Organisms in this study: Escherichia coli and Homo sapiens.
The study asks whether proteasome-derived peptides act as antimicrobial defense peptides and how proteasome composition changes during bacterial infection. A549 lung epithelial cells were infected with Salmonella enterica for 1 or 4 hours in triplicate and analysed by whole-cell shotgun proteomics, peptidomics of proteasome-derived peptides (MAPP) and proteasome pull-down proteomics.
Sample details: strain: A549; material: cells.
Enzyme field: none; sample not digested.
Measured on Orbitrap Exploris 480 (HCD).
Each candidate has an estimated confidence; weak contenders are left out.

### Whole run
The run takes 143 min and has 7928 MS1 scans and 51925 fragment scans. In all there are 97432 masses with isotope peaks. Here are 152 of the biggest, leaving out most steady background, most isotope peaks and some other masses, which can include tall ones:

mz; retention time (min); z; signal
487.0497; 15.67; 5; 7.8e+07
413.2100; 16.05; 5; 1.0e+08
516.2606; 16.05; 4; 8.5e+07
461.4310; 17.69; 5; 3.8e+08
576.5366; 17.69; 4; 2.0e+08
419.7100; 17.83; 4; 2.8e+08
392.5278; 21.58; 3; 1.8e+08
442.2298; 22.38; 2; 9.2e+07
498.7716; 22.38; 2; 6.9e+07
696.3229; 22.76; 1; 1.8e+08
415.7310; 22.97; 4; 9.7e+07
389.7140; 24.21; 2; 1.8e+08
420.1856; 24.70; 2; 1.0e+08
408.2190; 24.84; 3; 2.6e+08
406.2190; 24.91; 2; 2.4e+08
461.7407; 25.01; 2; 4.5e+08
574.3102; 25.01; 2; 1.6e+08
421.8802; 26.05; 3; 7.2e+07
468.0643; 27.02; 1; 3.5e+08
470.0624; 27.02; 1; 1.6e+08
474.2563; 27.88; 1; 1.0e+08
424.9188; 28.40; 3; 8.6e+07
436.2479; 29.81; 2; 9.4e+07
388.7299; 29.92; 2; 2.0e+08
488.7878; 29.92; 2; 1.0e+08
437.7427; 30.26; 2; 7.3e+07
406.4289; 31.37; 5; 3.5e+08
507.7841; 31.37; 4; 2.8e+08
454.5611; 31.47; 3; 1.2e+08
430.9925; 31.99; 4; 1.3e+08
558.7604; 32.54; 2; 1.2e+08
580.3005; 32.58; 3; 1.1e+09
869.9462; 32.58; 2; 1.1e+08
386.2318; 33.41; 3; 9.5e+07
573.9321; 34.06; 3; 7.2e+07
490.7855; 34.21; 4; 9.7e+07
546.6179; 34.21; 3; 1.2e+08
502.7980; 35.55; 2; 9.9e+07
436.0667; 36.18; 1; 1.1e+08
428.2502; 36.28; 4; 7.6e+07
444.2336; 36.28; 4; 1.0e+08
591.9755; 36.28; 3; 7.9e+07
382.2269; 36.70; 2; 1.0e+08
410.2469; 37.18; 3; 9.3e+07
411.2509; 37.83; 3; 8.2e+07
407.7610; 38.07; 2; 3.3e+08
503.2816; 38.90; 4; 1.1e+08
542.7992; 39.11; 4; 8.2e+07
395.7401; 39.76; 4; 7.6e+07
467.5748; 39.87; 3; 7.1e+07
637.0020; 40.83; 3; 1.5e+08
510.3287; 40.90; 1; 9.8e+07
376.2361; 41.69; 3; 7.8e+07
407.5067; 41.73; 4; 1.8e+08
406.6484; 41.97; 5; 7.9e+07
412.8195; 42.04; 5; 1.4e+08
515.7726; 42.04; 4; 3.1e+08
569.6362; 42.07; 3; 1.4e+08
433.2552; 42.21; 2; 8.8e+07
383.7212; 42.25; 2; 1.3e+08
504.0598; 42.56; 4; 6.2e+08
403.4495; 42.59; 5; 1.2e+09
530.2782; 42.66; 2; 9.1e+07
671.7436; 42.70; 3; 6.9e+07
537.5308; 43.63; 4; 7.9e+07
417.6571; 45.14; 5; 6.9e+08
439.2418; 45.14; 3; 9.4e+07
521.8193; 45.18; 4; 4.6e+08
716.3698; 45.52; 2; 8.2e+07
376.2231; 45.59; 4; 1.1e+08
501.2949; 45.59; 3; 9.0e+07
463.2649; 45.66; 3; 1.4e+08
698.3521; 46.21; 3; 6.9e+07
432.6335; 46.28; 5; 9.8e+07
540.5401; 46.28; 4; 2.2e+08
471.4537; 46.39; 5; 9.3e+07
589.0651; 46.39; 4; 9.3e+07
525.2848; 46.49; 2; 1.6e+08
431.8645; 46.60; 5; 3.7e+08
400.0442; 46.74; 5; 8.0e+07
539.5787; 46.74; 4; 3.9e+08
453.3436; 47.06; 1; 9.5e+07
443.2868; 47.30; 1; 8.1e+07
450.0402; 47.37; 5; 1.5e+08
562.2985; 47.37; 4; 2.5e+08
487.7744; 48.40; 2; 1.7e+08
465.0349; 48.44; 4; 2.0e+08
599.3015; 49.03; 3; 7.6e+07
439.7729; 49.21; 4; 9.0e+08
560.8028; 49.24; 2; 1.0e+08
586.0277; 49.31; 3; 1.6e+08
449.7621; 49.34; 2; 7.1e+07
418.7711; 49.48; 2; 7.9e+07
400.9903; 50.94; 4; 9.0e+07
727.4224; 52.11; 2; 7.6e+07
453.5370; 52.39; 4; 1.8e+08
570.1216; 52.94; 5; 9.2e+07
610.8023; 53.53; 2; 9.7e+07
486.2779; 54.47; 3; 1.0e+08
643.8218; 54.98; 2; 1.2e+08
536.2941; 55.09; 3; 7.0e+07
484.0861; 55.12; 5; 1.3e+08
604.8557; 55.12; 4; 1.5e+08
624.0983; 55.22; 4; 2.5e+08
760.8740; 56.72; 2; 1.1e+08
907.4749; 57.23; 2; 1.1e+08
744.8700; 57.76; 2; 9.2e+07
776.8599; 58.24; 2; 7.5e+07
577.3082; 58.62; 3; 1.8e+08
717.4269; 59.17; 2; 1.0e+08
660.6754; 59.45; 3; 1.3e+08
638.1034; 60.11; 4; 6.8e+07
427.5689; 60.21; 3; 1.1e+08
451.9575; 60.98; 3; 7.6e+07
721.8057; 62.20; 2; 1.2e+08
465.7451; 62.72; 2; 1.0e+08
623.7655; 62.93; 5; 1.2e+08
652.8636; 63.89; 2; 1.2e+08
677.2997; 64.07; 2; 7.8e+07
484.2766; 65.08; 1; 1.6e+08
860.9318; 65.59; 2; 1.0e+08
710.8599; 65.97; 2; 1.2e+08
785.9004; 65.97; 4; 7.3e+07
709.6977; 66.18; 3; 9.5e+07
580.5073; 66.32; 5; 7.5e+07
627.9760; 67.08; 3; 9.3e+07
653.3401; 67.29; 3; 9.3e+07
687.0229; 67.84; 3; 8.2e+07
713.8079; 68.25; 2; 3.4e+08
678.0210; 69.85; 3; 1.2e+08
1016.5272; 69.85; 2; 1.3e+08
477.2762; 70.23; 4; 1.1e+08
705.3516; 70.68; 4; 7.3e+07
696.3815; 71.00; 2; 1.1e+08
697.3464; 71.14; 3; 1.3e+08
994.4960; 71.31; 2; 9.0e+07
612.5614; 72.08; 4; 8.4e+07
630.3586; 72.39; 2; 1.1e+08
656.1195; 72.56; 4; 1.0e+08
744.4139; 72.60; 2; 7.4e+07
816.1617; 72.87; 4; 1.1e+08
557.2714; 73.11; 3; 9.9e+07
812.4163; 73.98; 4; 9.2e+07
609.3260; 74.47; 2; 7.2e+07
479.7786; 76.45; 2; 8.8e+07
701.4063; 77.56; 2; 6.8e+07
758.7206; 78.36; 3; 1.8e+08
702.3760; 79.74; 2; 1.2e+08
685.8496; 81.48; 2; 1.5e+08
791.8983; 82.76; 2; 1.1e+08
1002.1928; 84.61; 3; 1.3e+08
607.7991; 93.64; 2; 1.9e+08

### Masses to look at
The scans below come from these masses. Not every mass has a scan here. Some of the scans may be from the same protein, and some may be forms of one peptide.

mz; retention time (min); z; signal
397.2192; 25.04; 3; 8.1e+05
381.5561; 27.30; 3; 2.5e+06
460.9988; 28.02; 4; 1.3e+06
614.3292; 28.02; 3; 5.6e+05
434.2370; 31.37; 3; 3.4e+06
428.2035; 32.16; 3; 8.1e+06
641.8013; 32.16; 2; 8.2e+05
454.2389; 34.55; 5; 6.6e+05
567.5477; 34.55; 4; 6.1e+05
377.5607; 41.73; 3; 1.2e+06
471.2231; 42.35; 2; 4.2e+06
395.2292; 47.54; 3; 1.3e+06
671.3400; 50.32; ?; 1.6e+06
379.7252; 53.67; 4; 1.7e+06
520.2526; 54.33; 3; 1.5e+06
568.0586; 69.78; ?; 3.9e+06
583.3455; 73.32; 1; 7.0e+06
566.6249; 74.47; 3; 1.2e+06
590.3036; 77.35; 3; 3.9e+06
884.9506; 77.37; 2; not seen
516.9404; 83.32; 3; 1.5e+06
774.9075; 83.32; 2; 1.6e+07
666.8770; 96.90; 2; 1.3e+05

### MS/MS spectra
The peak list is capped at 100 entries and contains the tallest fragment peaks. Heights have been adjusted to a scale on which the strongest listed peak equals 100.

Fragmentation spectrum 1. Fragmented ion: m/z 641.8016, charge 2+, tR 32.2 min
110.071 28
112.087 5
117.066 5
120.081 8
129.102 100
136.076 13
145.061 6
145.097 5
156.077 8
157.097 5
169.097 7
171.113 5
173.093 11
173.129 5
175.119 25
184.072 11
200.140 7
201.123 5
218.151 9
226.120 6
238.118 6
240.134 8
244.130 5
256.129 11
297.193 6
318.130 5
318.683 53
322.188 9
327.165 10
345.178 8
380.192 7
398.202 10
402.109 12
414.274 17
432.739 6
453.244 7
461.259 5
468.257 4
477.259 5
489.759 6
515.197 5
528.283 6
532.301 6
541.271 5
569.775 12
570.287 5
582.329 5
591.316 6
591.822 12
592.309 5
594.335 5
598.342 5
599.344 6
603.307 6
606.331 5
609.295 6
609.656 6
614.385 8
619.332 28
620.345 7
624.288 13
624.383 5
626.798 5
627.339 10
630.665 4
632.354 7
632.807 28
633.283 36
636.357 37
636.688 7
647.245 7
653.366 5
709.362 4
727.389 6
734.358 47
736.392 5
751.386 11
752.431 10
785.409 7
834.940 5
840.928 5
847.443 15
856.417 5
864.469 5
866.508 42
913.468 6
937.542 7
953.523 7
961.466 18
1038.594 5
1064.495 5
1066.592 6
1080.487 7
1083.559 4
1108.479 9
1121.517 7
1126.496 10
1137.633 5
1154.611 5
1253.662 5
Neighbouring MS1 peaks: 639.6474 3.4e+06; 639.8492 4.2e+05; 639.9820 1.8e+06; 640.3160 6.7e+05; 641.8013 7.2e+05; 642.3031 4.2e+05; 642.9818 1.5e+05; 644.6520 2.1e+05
Peak labels: 175.119 y1 | 322.188 y2 | 636.357 y5 | 751.386 y6 | 864.469 y7 | 432.739 y7(2+) | 489.759 y8(2+) | 569.775 y10(2+) | 145.061 b2 | 647.245 b7 | 1108.479 b11 | 461.259 y3-NH3 | 532.301 y4-NH3 | 619.332 y5-NH3 | 734.358 y6-NH3 | 847.443 y7-NH3 | 1064.495 y9-NH3 | 1121.517 y10-NH3 | 184.072 b3-H2O | 402.109 b5-NH3 | 515.197 b6-NH3 | 117.066 a2 | 1080.487 a11 | 633.283 precursor-NH3(2+) | 112.087 imm. R-NH3 | 120.081 imm. F
Assignment: GSGCNLDSARFR (confident)
From: L-lactate dehydrogenase A chain (LDHA, P00338) (or a close relative)

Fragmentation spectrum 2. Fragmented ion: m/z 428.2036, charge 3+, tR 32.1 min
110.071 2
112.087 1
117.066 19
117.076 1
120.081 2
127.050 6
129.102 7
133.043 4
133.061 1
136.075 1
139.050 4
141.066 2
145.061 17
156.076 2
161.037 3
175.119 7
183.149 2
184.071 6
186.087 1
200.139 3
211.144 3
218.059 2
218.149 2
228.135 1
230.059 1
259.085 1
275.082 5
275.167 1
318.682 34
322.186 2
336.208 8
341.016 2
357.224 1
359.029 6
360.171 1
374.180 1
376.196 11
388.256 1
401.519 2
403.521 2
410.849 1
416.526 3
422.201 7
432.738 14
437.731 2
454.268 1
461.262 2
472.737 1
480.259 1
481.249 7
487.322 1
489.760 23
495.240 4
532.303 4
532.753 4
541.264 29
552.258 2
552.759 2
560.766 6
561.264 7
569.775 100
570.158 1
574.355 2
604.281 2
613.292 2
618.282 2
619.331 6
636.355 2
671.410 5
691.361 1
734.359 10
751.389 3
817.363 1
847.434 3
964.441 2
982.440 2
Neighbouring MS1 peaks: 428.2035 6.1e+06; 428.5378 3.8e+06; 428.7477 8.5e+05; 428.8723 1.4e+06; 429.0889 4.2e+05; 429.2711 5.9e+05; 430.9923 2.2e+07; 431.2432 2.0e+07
Same neutral mass as scan 1, at another charge and at about the same time. Shared peaks include that scan's b2, y1, y2, y5, y6, y7(2+), y8(2+) and y10(2+).
Peak labels: 175.119 y1 | 322.186 y2 | 275.167 y4(2+) | 636.355 y5 | 318.682 y5(2+) | 751.389 y6 | 376.196 y6(2+) | 432.738 y7(2+) | 489.760 y8(2+) | 541.264 y9(2+) | 569.775 y10(2+) | 613.292 y11(2+) | 145.061 b2 | 461.262 y3-NH3 | 532.303 y4-NH3 | 619.331 y5-NH3 | 734.359 y6-NH3 | 481.249 y8-NH3(2+) | 532.753 y9-NH3(2+) | 560.766 y10-H2O(2+) | 561.264 y10-NH3(2+) | 604.281 y11-H2O(2+) | 127.050 b2-H2O | 184.071 b3-H2O | 117.066 a2 | 422.201 precursor-H2O(3+) | 133.043 int GC-CO | 161.037 int GC | 200.139 int NL-CO | 218.059 int CN | 228.135 int NL | 275.082 int GCN | 112.087 imm. R-NH3 | 120.081 imm. F
Assignment: GSGCNLDSARFR (confident)
From: L-lactate dehydrogenase A chain (LDHA, P00338) (or a close relative)

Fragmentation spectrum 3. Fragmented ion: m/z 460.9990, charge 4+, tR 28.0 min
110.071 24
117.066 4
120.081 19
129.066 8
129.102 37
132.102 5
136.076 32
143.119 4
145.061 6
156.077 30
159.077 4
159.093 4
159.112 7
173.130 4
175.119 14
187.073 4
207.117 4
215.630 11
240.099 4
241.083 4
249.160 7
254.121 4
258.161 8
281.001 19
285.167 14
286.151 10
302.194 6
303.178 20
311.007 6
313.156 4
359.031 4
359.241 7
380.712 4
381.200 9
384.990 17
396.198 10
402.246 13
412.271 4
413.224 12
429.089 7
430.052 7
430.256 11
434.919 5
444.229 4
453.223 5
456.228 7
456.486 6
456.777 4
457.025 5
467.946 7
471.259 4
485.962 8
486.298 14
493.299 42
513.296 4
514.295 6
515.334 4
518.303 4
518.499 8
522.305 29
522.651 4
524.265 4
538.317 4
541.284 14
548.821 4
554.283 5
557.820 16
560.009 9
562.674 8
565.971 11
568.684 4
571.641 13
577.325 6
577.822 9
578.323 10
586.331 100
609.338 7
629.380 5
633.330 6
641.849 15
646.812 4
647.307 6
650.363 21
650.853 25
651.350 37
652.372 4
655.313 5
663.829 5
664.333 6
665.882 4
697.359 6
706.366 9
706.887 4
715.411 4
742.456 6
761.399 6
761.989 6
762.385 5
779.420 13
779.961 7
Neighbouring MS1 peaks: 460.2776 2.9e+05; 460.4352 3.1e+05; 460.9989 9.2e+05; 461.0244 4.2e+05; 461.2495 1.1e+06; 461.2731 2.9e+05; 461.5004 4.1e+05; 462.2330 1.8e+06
Peak labels: 175.119 y1 | 303.178 y2 | 402.246 y3 | 515.334 y4 | 629.380 y5 | 742.456 y6 | 493.299 y8(2+) | 557.820 y9(2+) | 586.331 y10(2+) | 650.853 y11(2+) | 571.641 y14(3+) | 129.066 b2 | 285.167 b3 | 413.224 b4 | 207.117 b4(2+) | 541.284 b5 | 663.829 b12(2+) | 286.151 y2-NH3 | 548.821 y9-H2O(2+) | 577.325 y10-H2O(2+) | 577.822 y10-NH3(2+) | 641.849 y11-H2O(2+) | 706.366 y12-NH3(2+) | 396.198 b4-NH3 | 655.313 b12-NH3(2+) | 761.399 b14-NH3(2+) | 578.323 y10-NH3(2+) 13C | 651.350 y11(2+) 13C | 664.333 b12(2+) 13C
Assignment: GARQQEGESRLNLVQR (confident)
From: L-lactate dehydrogenase A chain (LDHA, P00338)

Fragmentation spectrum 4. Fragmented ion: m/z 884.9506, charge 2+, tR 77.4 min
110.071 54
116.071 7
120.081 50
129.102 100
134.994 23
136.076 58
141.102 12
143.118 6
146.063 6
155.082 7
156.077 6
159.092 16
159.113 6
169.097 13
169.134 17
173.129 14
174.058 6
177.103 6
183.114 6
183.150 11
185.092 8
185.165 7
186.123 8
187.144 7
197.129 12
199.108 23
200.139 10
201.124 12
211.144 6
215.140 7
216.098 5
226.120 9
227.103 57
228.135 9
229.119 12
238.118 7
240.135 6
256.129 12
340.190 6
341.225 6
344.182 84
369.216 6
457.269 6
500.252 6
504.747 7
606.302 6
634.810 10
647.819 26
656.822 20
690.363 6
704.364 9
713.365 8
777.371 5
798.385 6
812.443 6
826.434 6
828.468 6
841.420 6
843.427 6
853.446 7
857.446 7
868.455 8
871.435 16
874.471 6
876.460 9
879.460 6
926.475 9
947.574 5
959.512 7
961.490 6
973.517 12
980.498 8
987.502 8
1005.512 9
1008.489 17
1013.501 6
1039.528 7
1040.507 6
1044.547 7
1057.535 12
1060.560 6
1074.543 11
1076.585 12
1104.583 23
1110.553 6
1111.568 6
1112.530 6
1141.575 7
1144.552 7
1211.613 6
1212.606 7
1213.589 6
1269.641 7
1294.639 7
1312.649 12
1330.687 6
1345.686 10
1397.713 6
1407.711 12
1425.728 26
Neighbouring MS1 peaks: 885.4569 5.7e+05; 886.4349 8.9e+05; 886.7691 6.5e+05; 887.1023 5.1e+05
Peak labels: 344.182 y3 | 457.269 y4 | 1141.575 y10 | 1269.641 y11 | 169.097 b2 | 256.129 b3 | 369.216 b4 | 500.252 b5 | 828.468 b8 | 959.512 b9 | 1074.543 b10 | 1211.613 b11 | 606.302 b11(2+) | 1312.649 b12 | 656.822 b12(2+) | 1425.728 b13 | 713.365 b13(2+) | 229.119 y2-H2O | 238.118 b3-H2O | 1294.639 b12-H2O | 647.819 b12-H2O(2+) | 1407.711 b13-H2O | 704.364 b13-H2O(2+) | 141.102 a2 | 228.135 a3 | 340.190 int IPE | 110.071 imm. H | 1212.606 b11 13C
Assignment: APSIMKSLMDHTIPEV (confident)
From: Syntenin-1 (SDCBP, O00560)

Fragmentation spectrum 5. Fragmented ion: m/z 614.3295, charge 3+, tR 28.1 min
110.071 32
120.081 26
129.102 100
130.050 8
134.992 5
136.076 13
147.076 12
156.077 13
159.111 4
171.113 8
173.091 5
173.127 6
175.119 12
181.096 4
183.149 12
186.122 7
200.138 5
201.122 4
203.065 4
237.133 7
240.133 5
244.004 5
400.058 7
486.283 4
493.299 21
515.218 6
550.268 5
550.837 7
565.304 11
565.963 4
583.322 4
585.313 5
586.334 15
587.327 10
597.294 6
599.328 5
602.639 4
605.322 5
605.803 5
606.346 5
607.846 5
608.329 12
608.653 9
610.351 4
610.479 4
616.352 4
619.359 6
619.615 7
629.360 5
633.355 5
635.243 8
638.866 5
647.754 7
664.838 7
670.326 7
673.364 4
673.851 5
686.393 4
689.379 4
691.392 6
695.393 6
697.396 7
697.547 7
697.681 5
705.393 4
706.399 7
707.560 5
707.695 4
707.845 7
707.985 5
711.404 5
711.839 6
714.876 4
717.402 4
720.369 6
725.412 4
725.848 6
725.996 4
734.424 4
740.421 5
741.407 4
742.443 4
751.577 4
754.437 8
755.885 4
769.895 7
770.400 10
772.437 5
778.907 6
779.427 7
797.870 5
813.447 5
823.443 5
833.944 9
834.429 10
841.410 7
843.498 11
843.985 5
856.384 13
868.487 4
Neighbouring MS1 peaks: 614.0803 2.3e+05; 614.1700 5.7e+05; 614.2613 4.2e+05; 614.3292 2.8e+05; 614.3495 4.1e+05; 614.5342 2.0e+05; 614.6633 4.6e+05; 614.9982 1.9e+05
The same neutral mass as scan 3, at another charge and at about the same time. Shared peaks include scan 3's y1, y6, y8(2+) and y10(2+).
Peak labels: 175.119 y1 | 742.443 y6 | 493.299 y8(2+) | 586.334 y10(2+) | 714.876 y12(2+) | 778.907 y13(2+) | 670.326 b6 | 856.384 b8 | 550.268 b10(2+) | 720.369 b13(2+) | 769.895 b14(2+) | 833.944 b15(2+) | 770.400 y13-NH3(2+) | 608.329 precursor-H2O(3+) | 608.653 precursor-NH3(3+)
Assignment: GARQQEGESRLNLVQR (confident)
From: L-lactate dehydrogenase A chain (LDHA, P00338)

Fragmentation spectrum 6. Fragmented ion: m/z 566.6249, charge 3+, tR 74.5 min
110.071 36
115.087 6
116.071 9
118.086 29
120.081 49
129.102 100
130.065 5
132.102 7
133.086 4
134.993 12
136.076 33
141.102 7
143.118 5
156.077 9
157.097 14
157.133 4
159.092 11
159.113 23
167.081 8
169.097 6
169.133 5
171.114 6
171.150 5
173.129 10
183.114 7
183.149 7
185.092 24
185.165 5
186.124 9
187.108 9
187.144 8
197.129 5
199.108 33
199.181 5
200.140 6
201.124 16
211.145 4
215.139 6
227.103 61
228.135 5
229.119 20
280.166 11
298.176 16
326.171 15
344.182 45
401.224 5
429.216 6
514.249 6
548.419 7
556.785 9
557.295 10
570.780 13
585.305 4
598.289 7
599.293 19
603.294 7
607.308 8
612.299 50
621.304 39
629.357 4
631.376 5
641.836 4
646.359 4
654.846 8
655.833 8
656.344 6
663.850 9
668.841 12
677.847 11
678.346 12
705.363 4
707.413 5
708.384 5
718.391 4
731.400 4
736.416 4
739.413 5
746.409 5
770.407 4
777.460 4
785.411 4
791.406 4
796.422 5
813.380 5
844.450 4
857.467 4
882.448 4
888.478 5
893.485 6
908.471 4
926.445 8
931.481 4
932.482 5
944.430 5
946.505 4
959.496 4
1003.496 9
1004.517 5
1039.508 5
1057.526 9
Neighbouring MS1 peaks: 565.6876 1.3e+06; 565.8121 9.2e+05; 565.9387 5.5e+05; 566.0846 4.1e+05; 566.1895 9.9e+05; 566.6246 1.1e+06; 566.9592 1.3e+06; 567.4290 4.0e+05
Compared with scan 4, this peptide measures about 71.03 Da lighter. Recurring here: scan 4's y3. Shifted by that mass, divided by the ion's charge: that scan's b3 to 185.092 (b2 here), b4 to 298.176 (b3 here), b5 to 429.216 (b4 here), b10 to 1003.496 (b9 here), b11(2+) to 570.780 (b10(2+) here).
Peak labels: 118.086 y1 | 344.182 y3 | 185.092 b2 | 298.176 b3 | 429.216 b4 | 1003.496 b9 | 570.780 b10(2+) | 621.304 b11(2+) | 677.847 b12(2+) | 229.119 y2-H2O | 326.171 y3-H2O | 167.081 b2-H2O | 280.166 b3-H2O | 739.413 b7-H2O | 612.299 b11-H2O(2+) | 668.841 b12-H2O(2+) | 157.097 a2 | 401.224 a4 | 110.071 imm. H | 678.346 b12(2+) 13C
Assignment: PSIMKSLMDHTIPEV (confident)
From: Syntenin-1 (SDCBP, O00560)

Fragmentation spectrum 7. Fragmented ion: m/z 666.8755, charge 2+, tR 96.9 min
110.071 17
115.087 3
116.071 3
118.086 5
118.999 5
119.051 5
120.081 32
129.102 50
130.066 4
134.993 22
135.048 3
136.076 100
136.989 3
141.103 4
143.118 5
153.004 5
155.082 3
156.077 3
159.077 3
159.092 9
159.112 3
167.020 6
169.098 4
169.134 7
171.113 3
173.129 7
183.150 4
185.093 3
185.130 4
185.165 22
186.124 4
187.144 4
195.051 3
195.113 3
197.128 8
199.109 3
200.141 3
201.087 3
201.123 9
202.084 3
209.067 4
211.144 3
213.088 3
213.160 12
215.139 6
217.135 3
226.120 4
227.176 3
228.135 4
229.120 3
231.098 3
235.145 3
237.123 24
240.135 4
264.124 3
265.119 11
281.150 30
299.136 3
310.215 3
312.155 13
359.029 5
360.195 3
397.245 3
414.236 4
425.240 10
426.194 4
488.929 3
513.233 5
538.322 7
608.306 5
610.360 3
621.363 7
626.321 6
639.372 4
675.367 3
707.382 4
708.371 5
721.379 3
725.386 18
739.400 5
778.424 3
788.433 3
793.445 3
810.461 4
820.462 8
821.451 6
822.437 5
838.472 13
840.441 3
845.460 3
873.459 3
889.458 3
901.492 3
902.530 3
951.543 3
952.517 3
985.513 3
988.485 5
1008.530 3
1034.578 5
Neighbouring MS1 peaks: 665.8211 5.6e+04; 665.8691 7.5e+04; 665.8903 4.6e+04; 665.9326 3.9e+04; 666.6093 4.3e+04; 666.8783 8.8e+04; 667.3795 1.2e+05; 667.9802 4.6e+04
Peak labels: 118.086 y1 | 281.150 y2 | 213.160 b2 | 414.236 b4 | 610.360 b6 | 725.386 b7 | 838.472 b8 | 951.543 b9 | 901.492 y8-H2O | 707.382 b7-H2O | 820.462 b8-H2O | 821.451 b8-NH3 | 1034.578 b10-H2O | 185.165 a2 | 299.136 int SNP | 312.155 int PVD | 425.240 int PVDI | 538.322 int PVDIL | 639.372 int PVDILT | 136.076 imm. Y
Assignment: IVSNPVDILTYV (confident)
From: L-lactate dehydrogenase A chain (LDHA, P00338) (or a close relative)

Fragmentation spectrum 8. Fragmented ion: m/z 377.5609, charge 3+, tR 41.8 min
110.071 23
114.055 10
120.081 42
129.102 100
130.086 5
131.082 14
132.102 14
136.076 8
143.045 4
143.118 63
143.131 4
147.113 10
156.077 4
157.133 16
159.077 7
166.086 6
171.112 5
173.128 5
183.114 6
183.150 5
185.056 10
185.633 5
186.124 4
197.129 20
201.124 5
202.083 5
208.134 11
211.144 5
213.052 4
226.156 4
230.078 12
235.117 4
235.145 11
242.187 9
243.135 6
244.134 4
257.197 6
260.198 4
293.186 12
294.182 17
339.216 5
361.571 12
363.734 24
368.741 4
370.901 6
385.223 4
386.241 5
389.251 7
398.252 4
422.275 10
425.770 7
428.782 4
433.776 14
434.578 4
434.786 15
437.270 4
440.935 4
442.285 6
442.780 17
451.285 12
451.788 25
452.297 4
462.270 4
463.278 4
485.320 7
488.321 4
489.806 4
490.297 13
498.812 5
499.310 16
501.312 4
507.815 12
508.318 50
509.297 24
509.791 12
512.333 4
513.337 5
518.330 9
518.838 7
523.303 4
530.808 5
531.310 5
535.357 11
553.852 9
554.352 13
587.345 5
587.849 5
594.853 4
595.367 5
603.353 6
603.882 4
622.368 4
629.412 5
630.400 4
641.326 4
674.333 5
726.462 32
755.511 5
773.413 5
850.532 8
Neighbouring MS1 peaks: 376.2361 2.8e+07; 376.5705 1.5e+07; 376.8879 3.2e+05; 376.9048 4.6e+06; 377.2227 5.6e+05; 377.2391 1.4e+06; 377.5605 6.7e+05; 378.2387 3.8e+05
Peak labels: 132.102 y1 | 501.312 y4 | 629.412 y5 | 726.462 y6 | 363.734 y6(2+) | 437.270 y7(2+) | 509.297 y9(2+) | 201.124 b2 | 183.114 b2-H2O | 173.128 a2 | 120.081 imm. F
Assignment: ISGFPKNRVI (fairly confident)
From: L-lactate dehydrogenase A chain (LDHA, P00338) (or a close relative)

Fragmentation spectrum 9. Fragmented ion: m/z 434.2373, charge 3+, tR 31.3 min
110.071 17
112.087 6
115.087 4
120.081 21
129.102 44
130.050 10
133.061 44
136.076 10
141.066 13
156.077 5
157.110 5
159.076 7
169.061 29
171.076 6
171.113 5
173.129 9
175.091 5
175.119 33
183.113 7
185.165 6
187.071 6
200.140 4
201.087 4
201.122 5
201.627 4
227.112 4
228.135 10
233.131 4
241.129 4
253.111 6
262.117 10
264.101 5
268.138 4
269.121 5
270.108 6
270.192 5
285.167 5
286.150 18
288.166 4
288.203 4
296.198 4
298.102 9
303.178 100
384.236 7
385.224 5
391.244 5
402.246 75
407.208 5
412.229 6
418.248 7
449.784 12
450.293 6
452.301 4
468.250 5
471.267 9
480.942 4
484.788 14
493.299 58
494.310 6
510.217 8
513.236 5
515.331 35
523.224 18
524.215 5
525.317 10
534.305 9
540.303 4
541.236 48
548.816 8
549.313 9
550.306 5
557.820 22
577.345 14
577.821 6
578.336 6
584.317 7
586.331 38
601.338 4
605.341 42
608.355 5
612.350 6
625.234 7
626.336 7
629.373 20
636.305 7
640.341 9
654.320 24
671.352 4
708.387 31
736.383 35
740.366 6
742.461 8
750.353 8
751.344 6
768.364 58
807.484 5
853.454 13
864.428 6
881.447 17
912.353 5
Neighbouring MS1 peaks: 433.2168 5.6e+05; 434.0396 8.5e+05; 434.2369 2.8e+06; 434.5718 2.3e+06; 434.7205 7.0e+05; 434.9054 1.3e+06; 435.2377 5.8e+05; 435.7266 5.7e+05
Relative to scan 5, the neutral mass is about 540.28 Da lighter. The peaks in common include that scan's y1, y6, y8(2+) and y10(2+).
Peak labels: 175.119 y1 | 303.178 y2 | 402.246 y3 | 201.627 y3(2+) | 515.331 y4 | 629.373 y5 | 742.461 y6 | 449.784 y7(2+) | 493.299 y8(2+) | 557.820 y9(2+) | 586.331 y10(2+) | 187.071 b2 | 157.110 y1-H2O | 285.167 y2-H2O | 286.150 y2-NH3 | 384.236 y3-H2O | 385.224 y3-NH3 | 612.350 y5-NH3 | 484.788 y8-NH3(2+) | 548.816 y9-H2O(2+) | 549.313 y9-NH3(2+) | 577.821 y10-NH3(2+) | 169.061 b2-H2O | 298.102 b3-H2O | 541.236 b5-H2O | 654.320 b6-H2O | 768.364 b7-H2O | 881.447 b8-H2O | 159.076 a2 | 200.140 int LN-CO | 228.135 int LN | 270.192 int RL | 471.267 int SRLN | 112.087 imm. R-NH3
Assignment: EGESRLNLVQR (confident)
From: L-lactate dehydrogenase A chain (LDHA, P00338) (or a close relative)

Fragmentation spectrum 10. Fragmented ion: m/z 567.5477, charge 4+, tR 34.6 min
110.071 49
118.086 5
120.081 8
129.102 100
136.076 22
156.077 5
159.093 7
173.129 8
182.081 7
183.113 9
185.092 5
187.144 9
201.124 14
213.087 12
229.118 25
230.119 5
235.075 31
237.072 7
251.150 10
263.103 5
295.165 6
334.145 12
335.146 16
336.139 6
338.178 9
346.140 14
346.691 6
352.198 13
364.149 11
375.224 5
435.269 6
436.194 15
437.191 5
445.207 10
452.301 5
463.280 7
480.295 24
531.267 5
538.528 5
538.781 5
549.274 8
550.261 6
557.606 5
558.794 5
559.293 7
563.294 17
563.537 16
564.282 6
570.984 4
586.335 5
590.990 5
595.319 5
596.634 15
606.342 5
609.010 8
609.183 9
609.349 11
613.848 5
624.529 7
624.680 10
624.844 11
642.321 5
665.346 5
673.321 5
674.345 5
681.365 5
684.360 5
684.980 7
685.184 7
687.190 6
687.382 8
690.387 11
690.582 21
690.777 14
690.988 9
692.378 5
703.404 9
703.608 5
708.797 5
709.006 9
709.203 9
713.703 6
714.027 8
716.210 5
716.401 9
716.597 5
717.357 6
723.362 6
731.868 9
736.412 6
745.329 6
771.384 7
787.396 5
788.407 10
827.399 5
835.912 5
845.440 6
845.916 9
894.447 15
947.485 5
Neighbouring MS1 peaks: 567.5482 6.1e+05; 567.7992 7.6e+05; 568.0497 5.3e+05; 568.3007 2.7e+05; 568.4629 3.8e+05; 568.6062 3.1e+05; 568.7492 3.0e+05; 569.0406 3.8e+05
Peak labels: 118.086 y1 | 375.224 y3 | 531.267 y8(2+) | 595.319 y9(2+) | 731.868 y12(2+) | 788.407 y13(2+) | 845.916 y14(2+) | 564.282 y14(3+) | 894.447 y15(2+) | 596.634 y15(3+) | 642.321 y16(3+) | 713.703 y18(3+) | 480.295 b4 | 692.378 b6 | 346.691 b6(2+) | 674.345 b17(3+) | 229.118 y2-H2O | 723.362 y12-NH3(2+) | 338.178 b6-NH3(2+) | 452.301 a4 | 563.294 precursor-NH3(4+) | 352.198 int TLH | 110.071 imm. H | 159.093 imm. W | 230.119 y2-H2O 13C
Assignment: KTLHPDLGTDKDKEQWKEV (confident)
From: L-lactate dehydrogenase A chain (LDHA, P00338)

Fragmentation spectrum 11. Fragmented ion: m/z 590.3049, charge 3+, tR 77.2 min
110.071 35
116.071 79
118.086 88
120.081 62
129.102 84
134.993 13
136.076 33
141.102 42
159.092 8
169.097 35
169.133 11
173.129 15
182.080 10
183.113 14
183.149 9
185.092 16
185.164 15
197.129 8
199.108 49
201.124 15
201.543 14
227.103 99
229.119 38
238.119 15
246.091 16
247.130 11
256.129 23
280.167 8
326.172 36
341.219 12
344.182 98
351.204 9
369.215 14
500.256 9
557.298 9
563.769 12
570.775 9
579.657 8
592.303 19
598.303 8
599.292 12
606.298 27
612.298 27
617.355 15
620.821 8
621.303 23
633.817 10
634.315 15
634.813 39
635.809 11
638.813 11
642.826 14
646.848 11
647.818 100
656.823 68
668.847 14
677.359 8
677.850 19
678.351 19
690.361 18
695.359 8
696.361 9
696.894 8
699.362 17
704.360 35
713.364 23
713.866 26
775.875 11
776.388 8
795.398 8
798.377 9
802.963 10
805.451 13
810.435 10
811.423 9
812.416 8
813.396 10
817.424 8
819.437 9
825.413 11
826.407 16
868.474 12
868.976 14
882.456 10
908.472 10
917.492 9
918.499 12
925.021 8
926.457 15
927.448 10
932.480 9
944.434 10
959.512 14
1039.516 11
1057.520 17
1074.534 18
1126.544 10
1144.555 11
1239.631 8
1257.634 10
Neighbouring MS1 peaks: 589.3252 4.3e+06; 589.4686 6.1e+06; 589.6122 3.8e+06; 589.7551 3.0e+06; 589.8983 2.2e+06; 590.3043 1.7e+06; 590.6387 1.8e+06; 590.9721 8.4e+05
The same neutral mass as scan 4, in a different charge state and at about the same time. Shared peaks include that scan's b4, b5, b9, b10, b11(2+), b12(2+), b13(2+) and y3.
Peak labels: 118.086 y1 | 247.130 y2 | 344.182 y3 | 169.097 b2 | 256.129 b3 | 369.215 b4 | 500.256 b5 | 959.512 b9 | 1074.534 b10 | 606.298 b11(2+) | 656.823 b12(2+) | 713.364 b13(2+) | 826.407 b15(2+) | 229.119 y2-H2O | 326.172 y3-H2O | 677.359 y6-H2O | 238.119 b3-H2O | 351.204 b4-H2O | 1057.520 b10-NH3 | 647.818 b12-H2O(2+) | 704.360 b13-H2O(2+) | 141.102 a2 | 341.219 a4 | 110.071 imm. H | 713.866 b13(2+) 13C
Assignment: APSIMKSLMDHTIPEV (confident)
From: Syntenin-1 (SDCBP, O00560)

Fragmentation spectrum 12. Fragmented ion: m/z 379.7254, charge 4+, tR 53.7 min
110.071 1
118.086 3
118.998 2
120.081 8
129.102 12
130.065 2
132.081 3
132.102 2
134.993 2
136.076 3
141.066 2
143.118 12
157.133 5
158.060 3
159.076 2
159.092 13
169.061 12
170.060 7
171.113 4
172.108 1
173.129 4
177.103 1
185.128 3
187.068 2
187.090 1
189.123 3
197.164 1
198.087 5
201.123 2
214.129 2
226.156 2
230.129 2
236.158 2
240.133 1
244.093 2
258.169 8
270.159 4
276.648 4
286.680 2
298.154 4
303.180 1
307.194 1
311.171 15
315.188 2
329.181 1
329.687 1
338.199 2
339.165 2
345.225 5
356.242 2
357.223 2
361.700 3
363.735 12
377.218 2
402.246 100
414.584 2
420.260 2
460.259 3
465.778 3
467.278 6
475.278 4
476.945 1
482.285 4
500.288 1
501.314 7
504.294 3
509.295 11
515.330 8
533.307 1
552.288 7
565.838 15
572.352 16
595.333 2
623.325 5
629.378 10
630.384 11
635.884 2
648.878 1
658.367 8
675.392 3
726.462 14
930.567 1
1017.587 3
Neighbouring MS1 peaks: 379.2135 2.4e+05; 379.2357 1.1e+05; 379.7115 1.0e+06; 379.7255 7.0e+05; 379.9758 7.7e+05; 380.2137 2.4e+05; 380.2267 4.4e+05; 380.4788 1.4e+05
Against scan 8, the neutral mass is about 385.21 Da heavier. The peaks in common include scan 8's y1, y4, y6, y6(2+) and y9(2+).
Peak labels: 132.102 y1 | 501.314 y4 | 726.462 y6 | 363.735 y6(2+) | 465.778 y8(2+) | 1017.587 y9 | 509.295 y9(2+) | 565.838 y10(2+) | 420.260 y11(3+) | 482.285 y12(3+) | 500.288 y9-H2O(2+) | 230.129 a2 | 120.081 imm. F | 159.092 imm. W
Assignment: AWKISGFPKNRVI (fairly confident)
From: L-lactate dehydrogenase A chain (LDHA, P00338) (or a close relative)
Probable second peptide in the scan: EGGLGRAV, 2+, precursor 379.71. Ions: 118.086 y1 | 189.123 y2 | 244.093 b3 | 345.225 y3 | 402.246 y4 | 515.330 y5 | 572.352 y6

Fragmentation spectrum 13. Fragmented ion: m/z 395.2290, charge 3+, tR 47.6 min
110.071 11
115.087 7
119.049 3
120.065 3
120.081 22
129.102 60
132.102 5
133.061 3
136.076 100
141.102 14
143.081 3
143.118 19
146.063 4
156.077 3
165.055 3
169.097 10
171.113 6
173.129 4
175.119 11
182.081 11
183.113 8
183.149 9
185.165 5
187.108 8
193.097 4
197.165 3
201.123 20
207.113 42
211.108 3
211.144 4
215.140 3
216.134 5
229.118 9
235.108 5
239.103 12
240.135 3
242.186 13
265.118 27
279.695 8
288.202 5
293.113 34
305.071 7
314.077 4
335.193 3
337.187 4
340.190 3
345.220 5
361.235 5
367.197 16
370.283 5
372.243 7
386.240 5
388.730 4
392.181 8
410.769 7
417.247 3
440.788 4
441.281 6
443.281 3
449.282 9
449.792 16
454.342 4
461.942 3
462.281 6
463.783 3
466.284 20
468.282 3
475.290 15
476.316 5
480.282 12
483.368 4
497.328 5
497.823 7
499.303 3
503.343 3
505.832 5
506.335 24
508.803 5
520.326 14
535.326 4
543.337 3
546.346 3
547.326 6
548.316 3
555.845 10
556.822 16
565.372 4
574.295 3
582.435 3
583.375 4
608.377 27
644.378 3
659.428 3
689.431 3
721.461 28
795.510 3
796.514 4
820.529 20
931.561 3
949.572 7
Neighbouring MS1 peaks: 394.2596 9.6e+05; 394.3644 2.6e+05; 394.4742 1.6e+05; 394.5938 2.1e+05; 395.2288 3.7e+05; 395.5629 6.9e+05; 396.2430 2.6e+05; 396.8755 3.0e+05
Peak labels: 182.081 y1 | 239.103 y2 | 367.197 y3 | 480.282 y4 | 608.377 y5 | 721.461 y6 | 361.235 y6(2+) | 820.529 y7 | 410.769 y7(2+) | 949.572 y8 | 475.290 y8(2+) | 556.822 y9(2+) | 235.108 b2 | 931.561 y8-H2O | 466.284 y8-H2O(2+) | 207.113 a2 | 370.283 int KLK | 392.181 int YEV | 454.342 int VIKL | 483.368 int IKLK | 136.076 imm. Y
Assignment: AYEVIKLKGY (confident)
From: L-lactate dehydrogenase A chain (LDHA, P00338) (or a close relative)

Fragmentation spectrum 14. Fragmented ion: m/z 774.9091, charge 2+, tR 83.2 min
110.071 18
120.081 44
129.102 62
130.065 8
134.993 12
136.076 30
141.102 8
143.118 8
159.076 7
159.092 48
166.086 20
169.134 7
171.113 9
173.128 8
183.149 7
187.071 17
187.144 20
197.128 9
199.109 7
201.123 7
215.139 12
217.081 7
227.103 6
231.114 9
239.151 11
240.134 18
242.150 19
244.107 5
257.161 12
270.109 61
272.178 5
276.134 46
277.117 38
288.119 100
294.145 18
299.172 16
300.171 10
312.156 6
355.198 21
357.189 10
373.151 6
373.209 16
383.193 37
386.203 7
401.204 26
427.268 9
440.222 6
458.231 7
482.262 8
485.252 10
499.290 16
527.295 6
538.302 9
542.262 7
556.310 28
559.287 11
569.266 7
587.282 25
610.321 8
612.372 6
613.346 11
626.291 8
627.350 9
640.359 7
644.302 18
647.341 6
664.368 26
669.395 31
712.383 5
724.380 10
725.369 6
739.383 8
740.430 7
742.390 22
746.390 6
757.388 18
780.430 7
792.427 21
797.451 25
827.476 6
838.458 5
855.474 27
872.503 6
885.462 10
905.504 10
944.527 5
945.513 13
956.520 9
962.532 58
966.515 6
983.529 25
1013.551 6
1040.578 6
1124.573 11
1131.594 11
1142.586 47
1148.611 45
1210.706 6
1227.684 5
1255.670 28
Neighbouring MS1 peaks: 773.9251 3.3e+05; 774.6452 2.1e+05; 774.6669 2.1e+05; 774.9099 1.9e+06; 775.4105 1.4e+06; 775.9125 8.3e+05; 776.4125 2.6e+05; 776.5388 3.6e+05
Peak labels: 166.086 y1 | 294.145 y2 | 664.368 y5 | 792.427 y6 | 905.504 y7 | 962.532 y8 | 1148.611 y9 | 739.383 y12(2+) | 187.071 b2 | 288.119 b3 | 401.204 b4 | 587.282 b5 | 644.302 b6 | 757.388 b7 | 1013.551 b9 | 1142.586 b10 | 1255.670 b11 | 276.134 y2-H2O | 277.117 y2-NH3 | 647.341 y5-NH3 | 944.527 y8-H2O | 945.513 y8-NH3 | 1131.594 y9-NH3 | 270.109 b3-H2O | 383.193 b4-H2O | 626.291 b6-H2O | 1124.573 b10-H2O | 159.076 a2 | 373.209 a4 | 559.287 a5 | 143.118 int GI-CO | 171.113 int GI | 187.144 int TL-CO | 197.128 int TL-H2O | 215.139 int TL | 217.081 int DT | 242.150 int IQ | 244.107 int WG | 257.161 int QK | 272.178 int LW-CO | 299.172 int GIQ | 300.171 int LW | 386.203 int QKE | 427.268 int GIQK | 485.252 int WGIQ | 499.290 int IQKE | 120.081 imm. F | 159.092 imm. W
Assignment: ADTLWGIQKELQF (confident)
From: L-lactate dehydrogenase A chain (LDHA, P00338)

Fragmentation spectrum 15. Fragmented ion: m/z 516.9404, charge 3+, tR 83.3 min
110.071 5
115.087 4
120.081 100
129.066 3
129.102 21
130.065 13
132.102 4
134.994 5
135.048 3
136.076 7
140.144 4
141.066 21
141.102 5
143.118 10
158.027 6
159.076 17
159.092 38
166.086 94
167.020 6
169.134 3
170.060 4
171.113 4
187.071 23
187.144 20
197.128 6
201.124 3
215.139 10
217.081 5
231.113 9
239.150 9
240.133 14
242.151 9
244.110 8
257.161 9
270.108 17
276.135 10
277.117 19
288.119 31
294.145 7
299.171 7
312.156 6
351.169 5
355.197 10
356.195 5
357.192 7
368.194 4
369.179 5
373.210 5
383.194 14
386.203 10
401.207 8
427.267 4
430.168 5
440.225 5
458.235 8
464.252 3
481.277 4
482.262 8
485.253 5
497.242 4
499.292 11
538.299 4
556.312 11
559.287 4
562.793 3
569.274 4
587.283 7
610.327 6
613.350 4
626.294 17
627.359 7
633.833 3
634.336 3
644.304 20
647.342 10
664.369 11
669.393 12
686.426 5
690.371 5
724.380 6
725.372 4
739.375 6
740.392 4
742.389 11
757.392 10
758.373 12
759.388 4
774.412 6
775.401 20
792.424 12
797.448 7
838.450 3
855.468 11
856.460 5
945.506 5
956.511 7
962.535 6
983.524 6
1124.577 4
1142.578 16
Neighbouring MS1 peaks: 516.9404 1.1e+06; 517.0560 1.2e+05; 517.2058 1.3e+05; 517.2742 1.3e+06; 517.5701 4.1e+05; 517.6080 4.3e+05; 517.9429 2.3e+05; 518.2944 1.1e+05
The same neutral mass as scan 14, at another charge and at about the same time. Shared peaks include scan 14's b7, b10, y1, y2, y5, y6, y8 and y12(2+).
Peak labels: 166.086 y1 | 294.145 y2 | 664.369 y5 | 792.424 y6 | 962.535 y8 | 739.375 y12(2+) | 187.071 b2 | 288.119 b3 | 401.207 b4 | 587.283 b5 | 644.304 b6 | 757.392 b7 | 1142.578 b10 | 276.135 y2-H2O | 277.117 y2-NH3 | 647.342 y5-NH3 | 774.412 y6-H2O | 775.401 y6-NH3 | 945.506 y8-NH3 | 270.108 b3-H2O | 383.194 b4-H2O | 569.274 b5-H2O | 626.294 b6-H2O | 1124.577 b10-H2O | 562.793 b10-H2O(2+) | 159.076 a2 | 373.210 a4 | 559.287 a5 | 143.118 int GI-CO | 171.113 int GI | 187.144 int TL-CO | 197.128 int TL-H2O | 215.139 int TL | 217.081 int DT | 242.151 int IQ | 244.110 int WG | 257.161 int QK | 299.171 int GIQ | 357.192 int LWG | 368.194 int QKE-H2O | 386.203 int QKE | 427.267 int GIQK | 485.253 int WGIQ | 120.081 imm. F | 159.092 imm. W
Assignment: ADTLWGIQKELQF (confident)
From: L-lactate dehydrogenase A chain (LDHA, P00338)

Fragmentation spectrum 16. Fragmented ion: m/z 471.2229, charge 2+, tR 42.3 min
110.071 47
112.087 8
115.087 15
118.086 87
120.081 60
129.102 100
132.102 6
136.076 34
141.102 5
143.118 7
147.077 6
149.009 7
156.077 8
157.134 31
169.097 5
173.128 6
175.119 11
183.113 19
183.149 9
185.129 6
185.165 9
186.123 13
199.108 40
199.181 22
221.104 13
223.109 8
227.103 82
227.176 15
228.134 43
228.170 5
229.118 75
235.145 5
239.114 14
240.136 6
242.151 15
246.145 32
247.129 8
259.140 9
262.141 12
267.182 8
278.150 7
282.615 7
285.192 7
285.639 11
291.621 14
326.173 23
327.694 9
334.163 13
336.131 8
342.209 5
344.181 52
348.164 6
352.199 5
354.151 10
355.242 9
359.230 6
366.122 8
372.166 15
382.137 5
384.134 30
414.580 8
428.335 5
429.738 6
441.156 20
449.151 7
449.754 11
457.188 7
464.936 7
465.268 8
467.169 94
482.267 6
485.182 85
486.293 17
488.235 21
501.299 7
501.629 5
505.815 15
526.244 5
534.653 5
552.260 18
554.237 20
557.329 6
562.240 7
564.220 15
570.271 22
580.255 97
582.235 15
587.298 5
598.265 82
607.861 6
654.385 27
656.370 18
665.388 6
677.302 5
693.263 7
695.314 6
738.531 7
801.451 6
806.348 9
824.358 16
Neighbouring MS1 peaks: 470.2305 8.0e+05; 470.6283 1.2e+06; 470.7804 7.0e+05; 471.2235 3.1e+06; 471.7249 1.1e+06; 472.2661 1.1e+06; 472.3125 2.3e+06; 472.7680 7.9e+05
Relative to scan 4, this peptide measures about 827.46 Da lighter. Shared peaks include that scan's y3. Moved by the same mass: scan 4's b12 to 485.182 (b4 here), b13 to 598.265 (b5 here).
Peak labels: 118.086 y1 | 247.129 y2 | 344.181 y3 | 384.134 b3 | 485.182 b4 | 598.265 b5 | 695.314 b6 | 348.164 b6(2+) | 824.358 b7 | 229.118 y2-H2O | 326.173 y3-H2O | 366.122 b3-H2O | 467.169 b4-H2O | 580.255 b5-H2O | 677.302 b6-H2O | 806.348 b7-H2O | 457.188 a4 | 570.271 a5 | 352.199 int HTI | 110.071 imm. H
Assignment: MDHTIPEV (fairly confident)
From: Syntenin-1 (SDCBP, O00560)

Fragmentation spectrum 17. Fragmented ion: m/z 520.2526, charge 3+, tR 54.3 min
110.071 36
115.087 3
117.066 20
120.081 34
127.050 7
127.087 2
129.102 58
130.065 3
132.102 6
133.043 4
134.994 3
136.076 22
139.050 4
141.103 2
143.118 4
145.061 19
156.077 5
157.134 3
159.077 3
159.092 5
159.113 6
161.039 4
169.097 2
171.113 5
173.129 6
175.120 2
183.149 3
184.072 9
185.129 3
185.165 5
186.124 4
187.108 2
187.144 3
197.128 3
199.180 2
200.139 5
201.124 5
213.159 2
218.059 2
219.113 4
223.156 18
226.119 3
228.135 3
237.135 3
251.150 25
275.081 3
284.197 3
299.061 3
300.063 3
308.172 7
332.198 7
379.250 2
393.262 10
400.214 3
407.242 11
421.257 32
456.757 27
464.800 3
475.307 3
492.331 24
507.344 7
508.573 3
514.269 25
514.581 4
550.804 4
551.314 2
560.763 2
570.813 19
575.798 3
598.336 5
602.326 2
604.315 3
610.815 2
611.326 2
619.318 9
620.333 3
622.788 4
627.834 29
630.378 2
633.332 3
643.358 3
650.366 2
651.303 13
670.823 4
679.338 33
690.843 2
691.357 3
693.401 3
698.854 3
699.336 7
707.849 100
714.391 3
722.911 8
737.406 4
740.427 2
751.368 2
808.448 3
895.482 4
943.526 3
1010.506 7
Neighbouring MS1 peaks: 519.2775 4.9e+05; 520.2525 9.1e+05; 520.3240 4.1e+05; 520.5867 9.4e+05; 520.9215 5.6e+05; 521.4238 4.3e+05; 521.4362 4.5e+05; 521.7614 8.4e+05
Compared with scan 2, the neutral mass is about 276.15 Da heavier. The peaks in common include that scan's b2. Shifted by that mass, divided by the ion's charge: scan 2's y2 to 598.336 (y4 here), y5(2+) to 456.757 (y7(2+) here), y6(2+) to 514.269 (y8(2+) here), y7(2+) to 570.813 (y9(2+) here), y8(2+) to 627.834 (y10(2+) here).
Peak labels: 132.102 y1 | 598.336 y4 | 456.757 y7(2+) | 514.269 y8(2+) | 570.813 y9(2+) | 627.834 y10(2+) | 679.338 y11(2+) | 707.849 y12(2+) | 751.368 y13(2+) | 145.061 b2 | 737.406 y5-NH3 | 808.448 y6-NH3 | 895.482 y7-NH3 | 1010.506 y8-NH3 | 619.318 y10-NH3(2+) | 670.823 y11-NH3(2+) | 699.336 y12-NH3(2+) | 127.050 b2-H2O | 184.072 b3-H2O | 117.066 a2 | 514.581 precursor-NH3(3+) | 133.043 int GC-CO | 159.077 int SA | 161.039 int GC | 200.139 int NL-CO | 218.059 int CN | 228.135 int NL | 275.081 int GCN | 120.081 imm. F | 136.076 imm. Y
Assignment: GSGCNLDSARFRYL (confident)
From: L-lactate dehydrogenase A chain (LDHA, P00338) (or a close relative)

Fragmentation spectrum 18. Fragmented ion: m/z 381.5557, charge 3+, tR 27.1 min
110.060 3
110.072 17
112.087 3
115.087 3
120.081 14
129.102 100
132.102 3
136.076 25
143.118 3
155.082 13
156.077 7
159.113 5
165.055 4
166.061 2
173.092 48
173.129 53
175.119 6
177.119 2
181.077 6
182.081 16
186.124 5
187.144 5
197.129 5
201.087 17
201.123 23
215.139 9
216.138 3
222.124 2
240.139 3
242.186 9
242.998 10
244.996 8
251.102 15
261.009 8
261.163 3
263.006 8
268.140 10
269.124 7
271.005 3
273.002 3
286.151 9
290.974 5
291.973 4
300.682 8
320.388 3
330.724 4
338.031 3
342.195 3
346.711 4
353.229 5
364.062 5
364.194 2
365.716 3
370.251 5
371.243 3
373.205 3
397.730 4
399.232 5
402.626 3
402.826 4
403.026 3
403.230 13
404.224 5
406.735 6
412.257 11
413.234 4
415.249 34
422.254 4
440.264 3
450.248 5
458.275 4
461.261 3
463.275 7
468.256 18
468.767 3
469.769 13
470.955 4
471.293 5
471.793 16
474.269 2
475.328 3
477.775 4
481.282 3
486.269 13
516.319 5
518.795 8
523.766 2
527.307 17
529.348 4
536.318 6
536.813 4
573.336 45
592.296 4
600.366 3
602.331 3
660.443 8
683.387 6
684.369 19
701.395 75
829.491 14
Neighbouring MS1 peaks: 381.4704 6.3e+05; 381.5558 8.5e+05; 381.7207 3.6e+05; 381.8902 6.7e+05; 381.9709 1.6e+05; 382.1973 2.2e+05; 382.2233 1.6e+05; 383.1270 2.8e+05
Peak labels: 403.230 y3 | 516.319 y4 | 573.336 y5 | 701.395 y6 | 829.491 y7 | 415.249 y7(2+) | 471.793 y8(2+) | 201.087 b2 | 683.387 y6-H2O | 684.369 y6-NH3 | 342.195 y6-H2O(2+) | 406.735 y7-NH3(2+) | 463.275 y8-NH3(2+) | 527.307 y9-H2O(2+) | 173.092 a2 | 112.087 imm. R-NH3
Assignment: AEIKQGIREV (confident)
From: Syntenin-1 (SDCBP, O00560)
Probable second peptide in the scan: ERLSVDYGKKSKL, 4+, precursor 381.47. Ions: 132.102 y1 | 286.151 b2 | 399.232 b3 | 475.328 y4 | 486.269 b4 | 660.443 y6

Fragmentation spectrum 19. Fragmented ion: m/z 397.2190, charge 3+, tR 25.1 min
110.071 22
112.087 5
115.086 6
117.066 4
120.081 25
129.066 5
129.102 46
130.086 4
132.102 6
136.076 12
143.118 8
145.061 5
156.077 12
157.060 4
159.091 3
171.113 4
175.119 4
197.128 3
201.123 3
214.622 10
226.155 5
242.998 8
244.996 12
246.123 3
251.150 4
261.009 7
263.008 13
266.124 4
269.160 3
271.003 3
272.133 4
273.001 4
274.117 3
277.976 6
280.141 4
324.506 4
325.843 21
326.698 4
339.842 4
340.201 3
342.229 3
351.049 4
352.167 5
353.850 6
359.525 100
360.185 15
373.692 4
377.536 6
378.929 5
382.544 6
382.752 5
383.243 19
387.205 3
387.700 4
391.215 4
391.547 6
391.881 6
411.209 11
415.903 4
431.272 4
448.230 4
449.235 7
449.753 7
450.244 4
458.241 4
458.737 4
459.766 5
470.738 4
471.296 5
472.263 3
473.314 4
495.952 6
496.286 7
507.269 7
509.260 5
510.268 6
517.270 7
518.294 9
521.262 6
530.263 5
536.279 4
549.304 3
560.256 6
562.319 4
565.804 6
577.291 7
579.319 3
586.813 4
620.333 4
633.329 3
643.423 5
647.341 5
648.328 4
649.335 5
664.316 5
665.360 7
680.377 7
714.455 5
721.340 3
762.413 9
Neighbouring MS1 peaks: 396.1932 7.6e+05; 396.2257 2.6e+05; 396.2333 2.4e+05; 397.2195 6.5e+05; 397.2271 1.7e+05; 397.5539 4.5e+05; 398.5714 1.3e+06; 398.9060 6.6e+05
Peak labels: 132.102 y1 | 518.294 y4 | 665.360 y5 | 762.413 y6 | 459.766 y7(2+) | 517.270 y8(2+) | 272.133 b2 | 214.622 b3(2+) | 648.328 y5-NH3 | 411.209 b3-NH3 | 470.738 b7-NH3(2+) | 521.262 b8-NH3(2+) | 391.215 precursor-H2O(3+) | 391.547 precursor-NH3(3+) | 112.087 imm. R-NH3 | 120.081 imm. F | 391.881 precursor-NH3(3+) 13C
Assignment: RDRPFERTI (confident)
From: Syntenin-1 (SDCBP, O00560)

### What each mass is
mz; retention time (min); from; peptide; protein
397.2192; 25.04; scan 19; RDRPFERTI; SDCBP
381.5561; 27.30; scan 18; AEIKQGIREV; SDCBP
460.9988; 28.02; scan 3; GARQQEGESRLNLVQR; LDHA
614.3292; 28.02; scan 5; GARQQEGESRLNLVQR; LDHA
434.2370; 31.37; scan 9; EGESRLNLVQR; LDHA (or a close relative)
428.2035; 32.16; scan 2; GSGCNLDSARFR; LDHA (or a close relative)
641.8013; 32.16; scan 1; GSGCNLDSARFR; LDHA (or a close relative)
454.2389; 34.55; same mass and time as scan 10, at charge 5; KTLHPDLGTDKDKEQWKEV; LDHA
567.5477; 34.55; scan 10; KTLHPDLGTDKDKEQWKEV; LDHA
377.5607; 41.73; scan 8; ISGFPKNRVI; LDHA (or a close relative)
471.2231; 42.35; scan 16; MDHTIPEV; SDCBP
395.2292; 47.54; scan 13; AYEVIKLKGY; LDHA (or a close relative)
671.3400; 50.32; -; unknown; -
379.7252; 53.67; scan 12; AWKISGFPKNRVI; LDHA (or a close relative)
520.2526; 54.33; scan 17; GSGCNLDSARFRYL; LDHA (or a close relative)
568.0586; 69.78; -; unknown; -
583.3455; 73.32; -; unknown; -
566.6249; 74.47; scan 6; PSIMKSLMDHTIPEV; SDCBP
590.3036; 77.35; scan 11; APSIMKSLMDHTIPEV; SDCBP
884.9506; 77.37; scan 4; APSIMKSLMDHTIPEV; SDCBP
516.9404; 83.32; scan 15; ADTLWGIQKELQF; LDHA
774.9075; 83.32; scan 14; ADTLWGIQKELQF; LDHA
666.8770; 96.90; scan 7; IVSNPVDILTYV; LDHA (or a close relative)

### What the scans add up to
- Scans 1, 2, 3, 5, 7, 8, 9, 10, 12, 13, 14, 15 and 17: 10 peptides of L-lactate dehydrogenase A chain (LDHA, P00338). These scans cover residues 97-112, 135-173, 212-230, 238-247 and 320-332 of its 332 residues. 7 of the peptides could also come from a close relative.
- Scans 4, 6, 11, 16, 18 and 19: 5 peptides of Syntenin-1 (SDCBP, O00560). These scans cover residues 106-115, 191-199 and 283-298 of its 298 residues.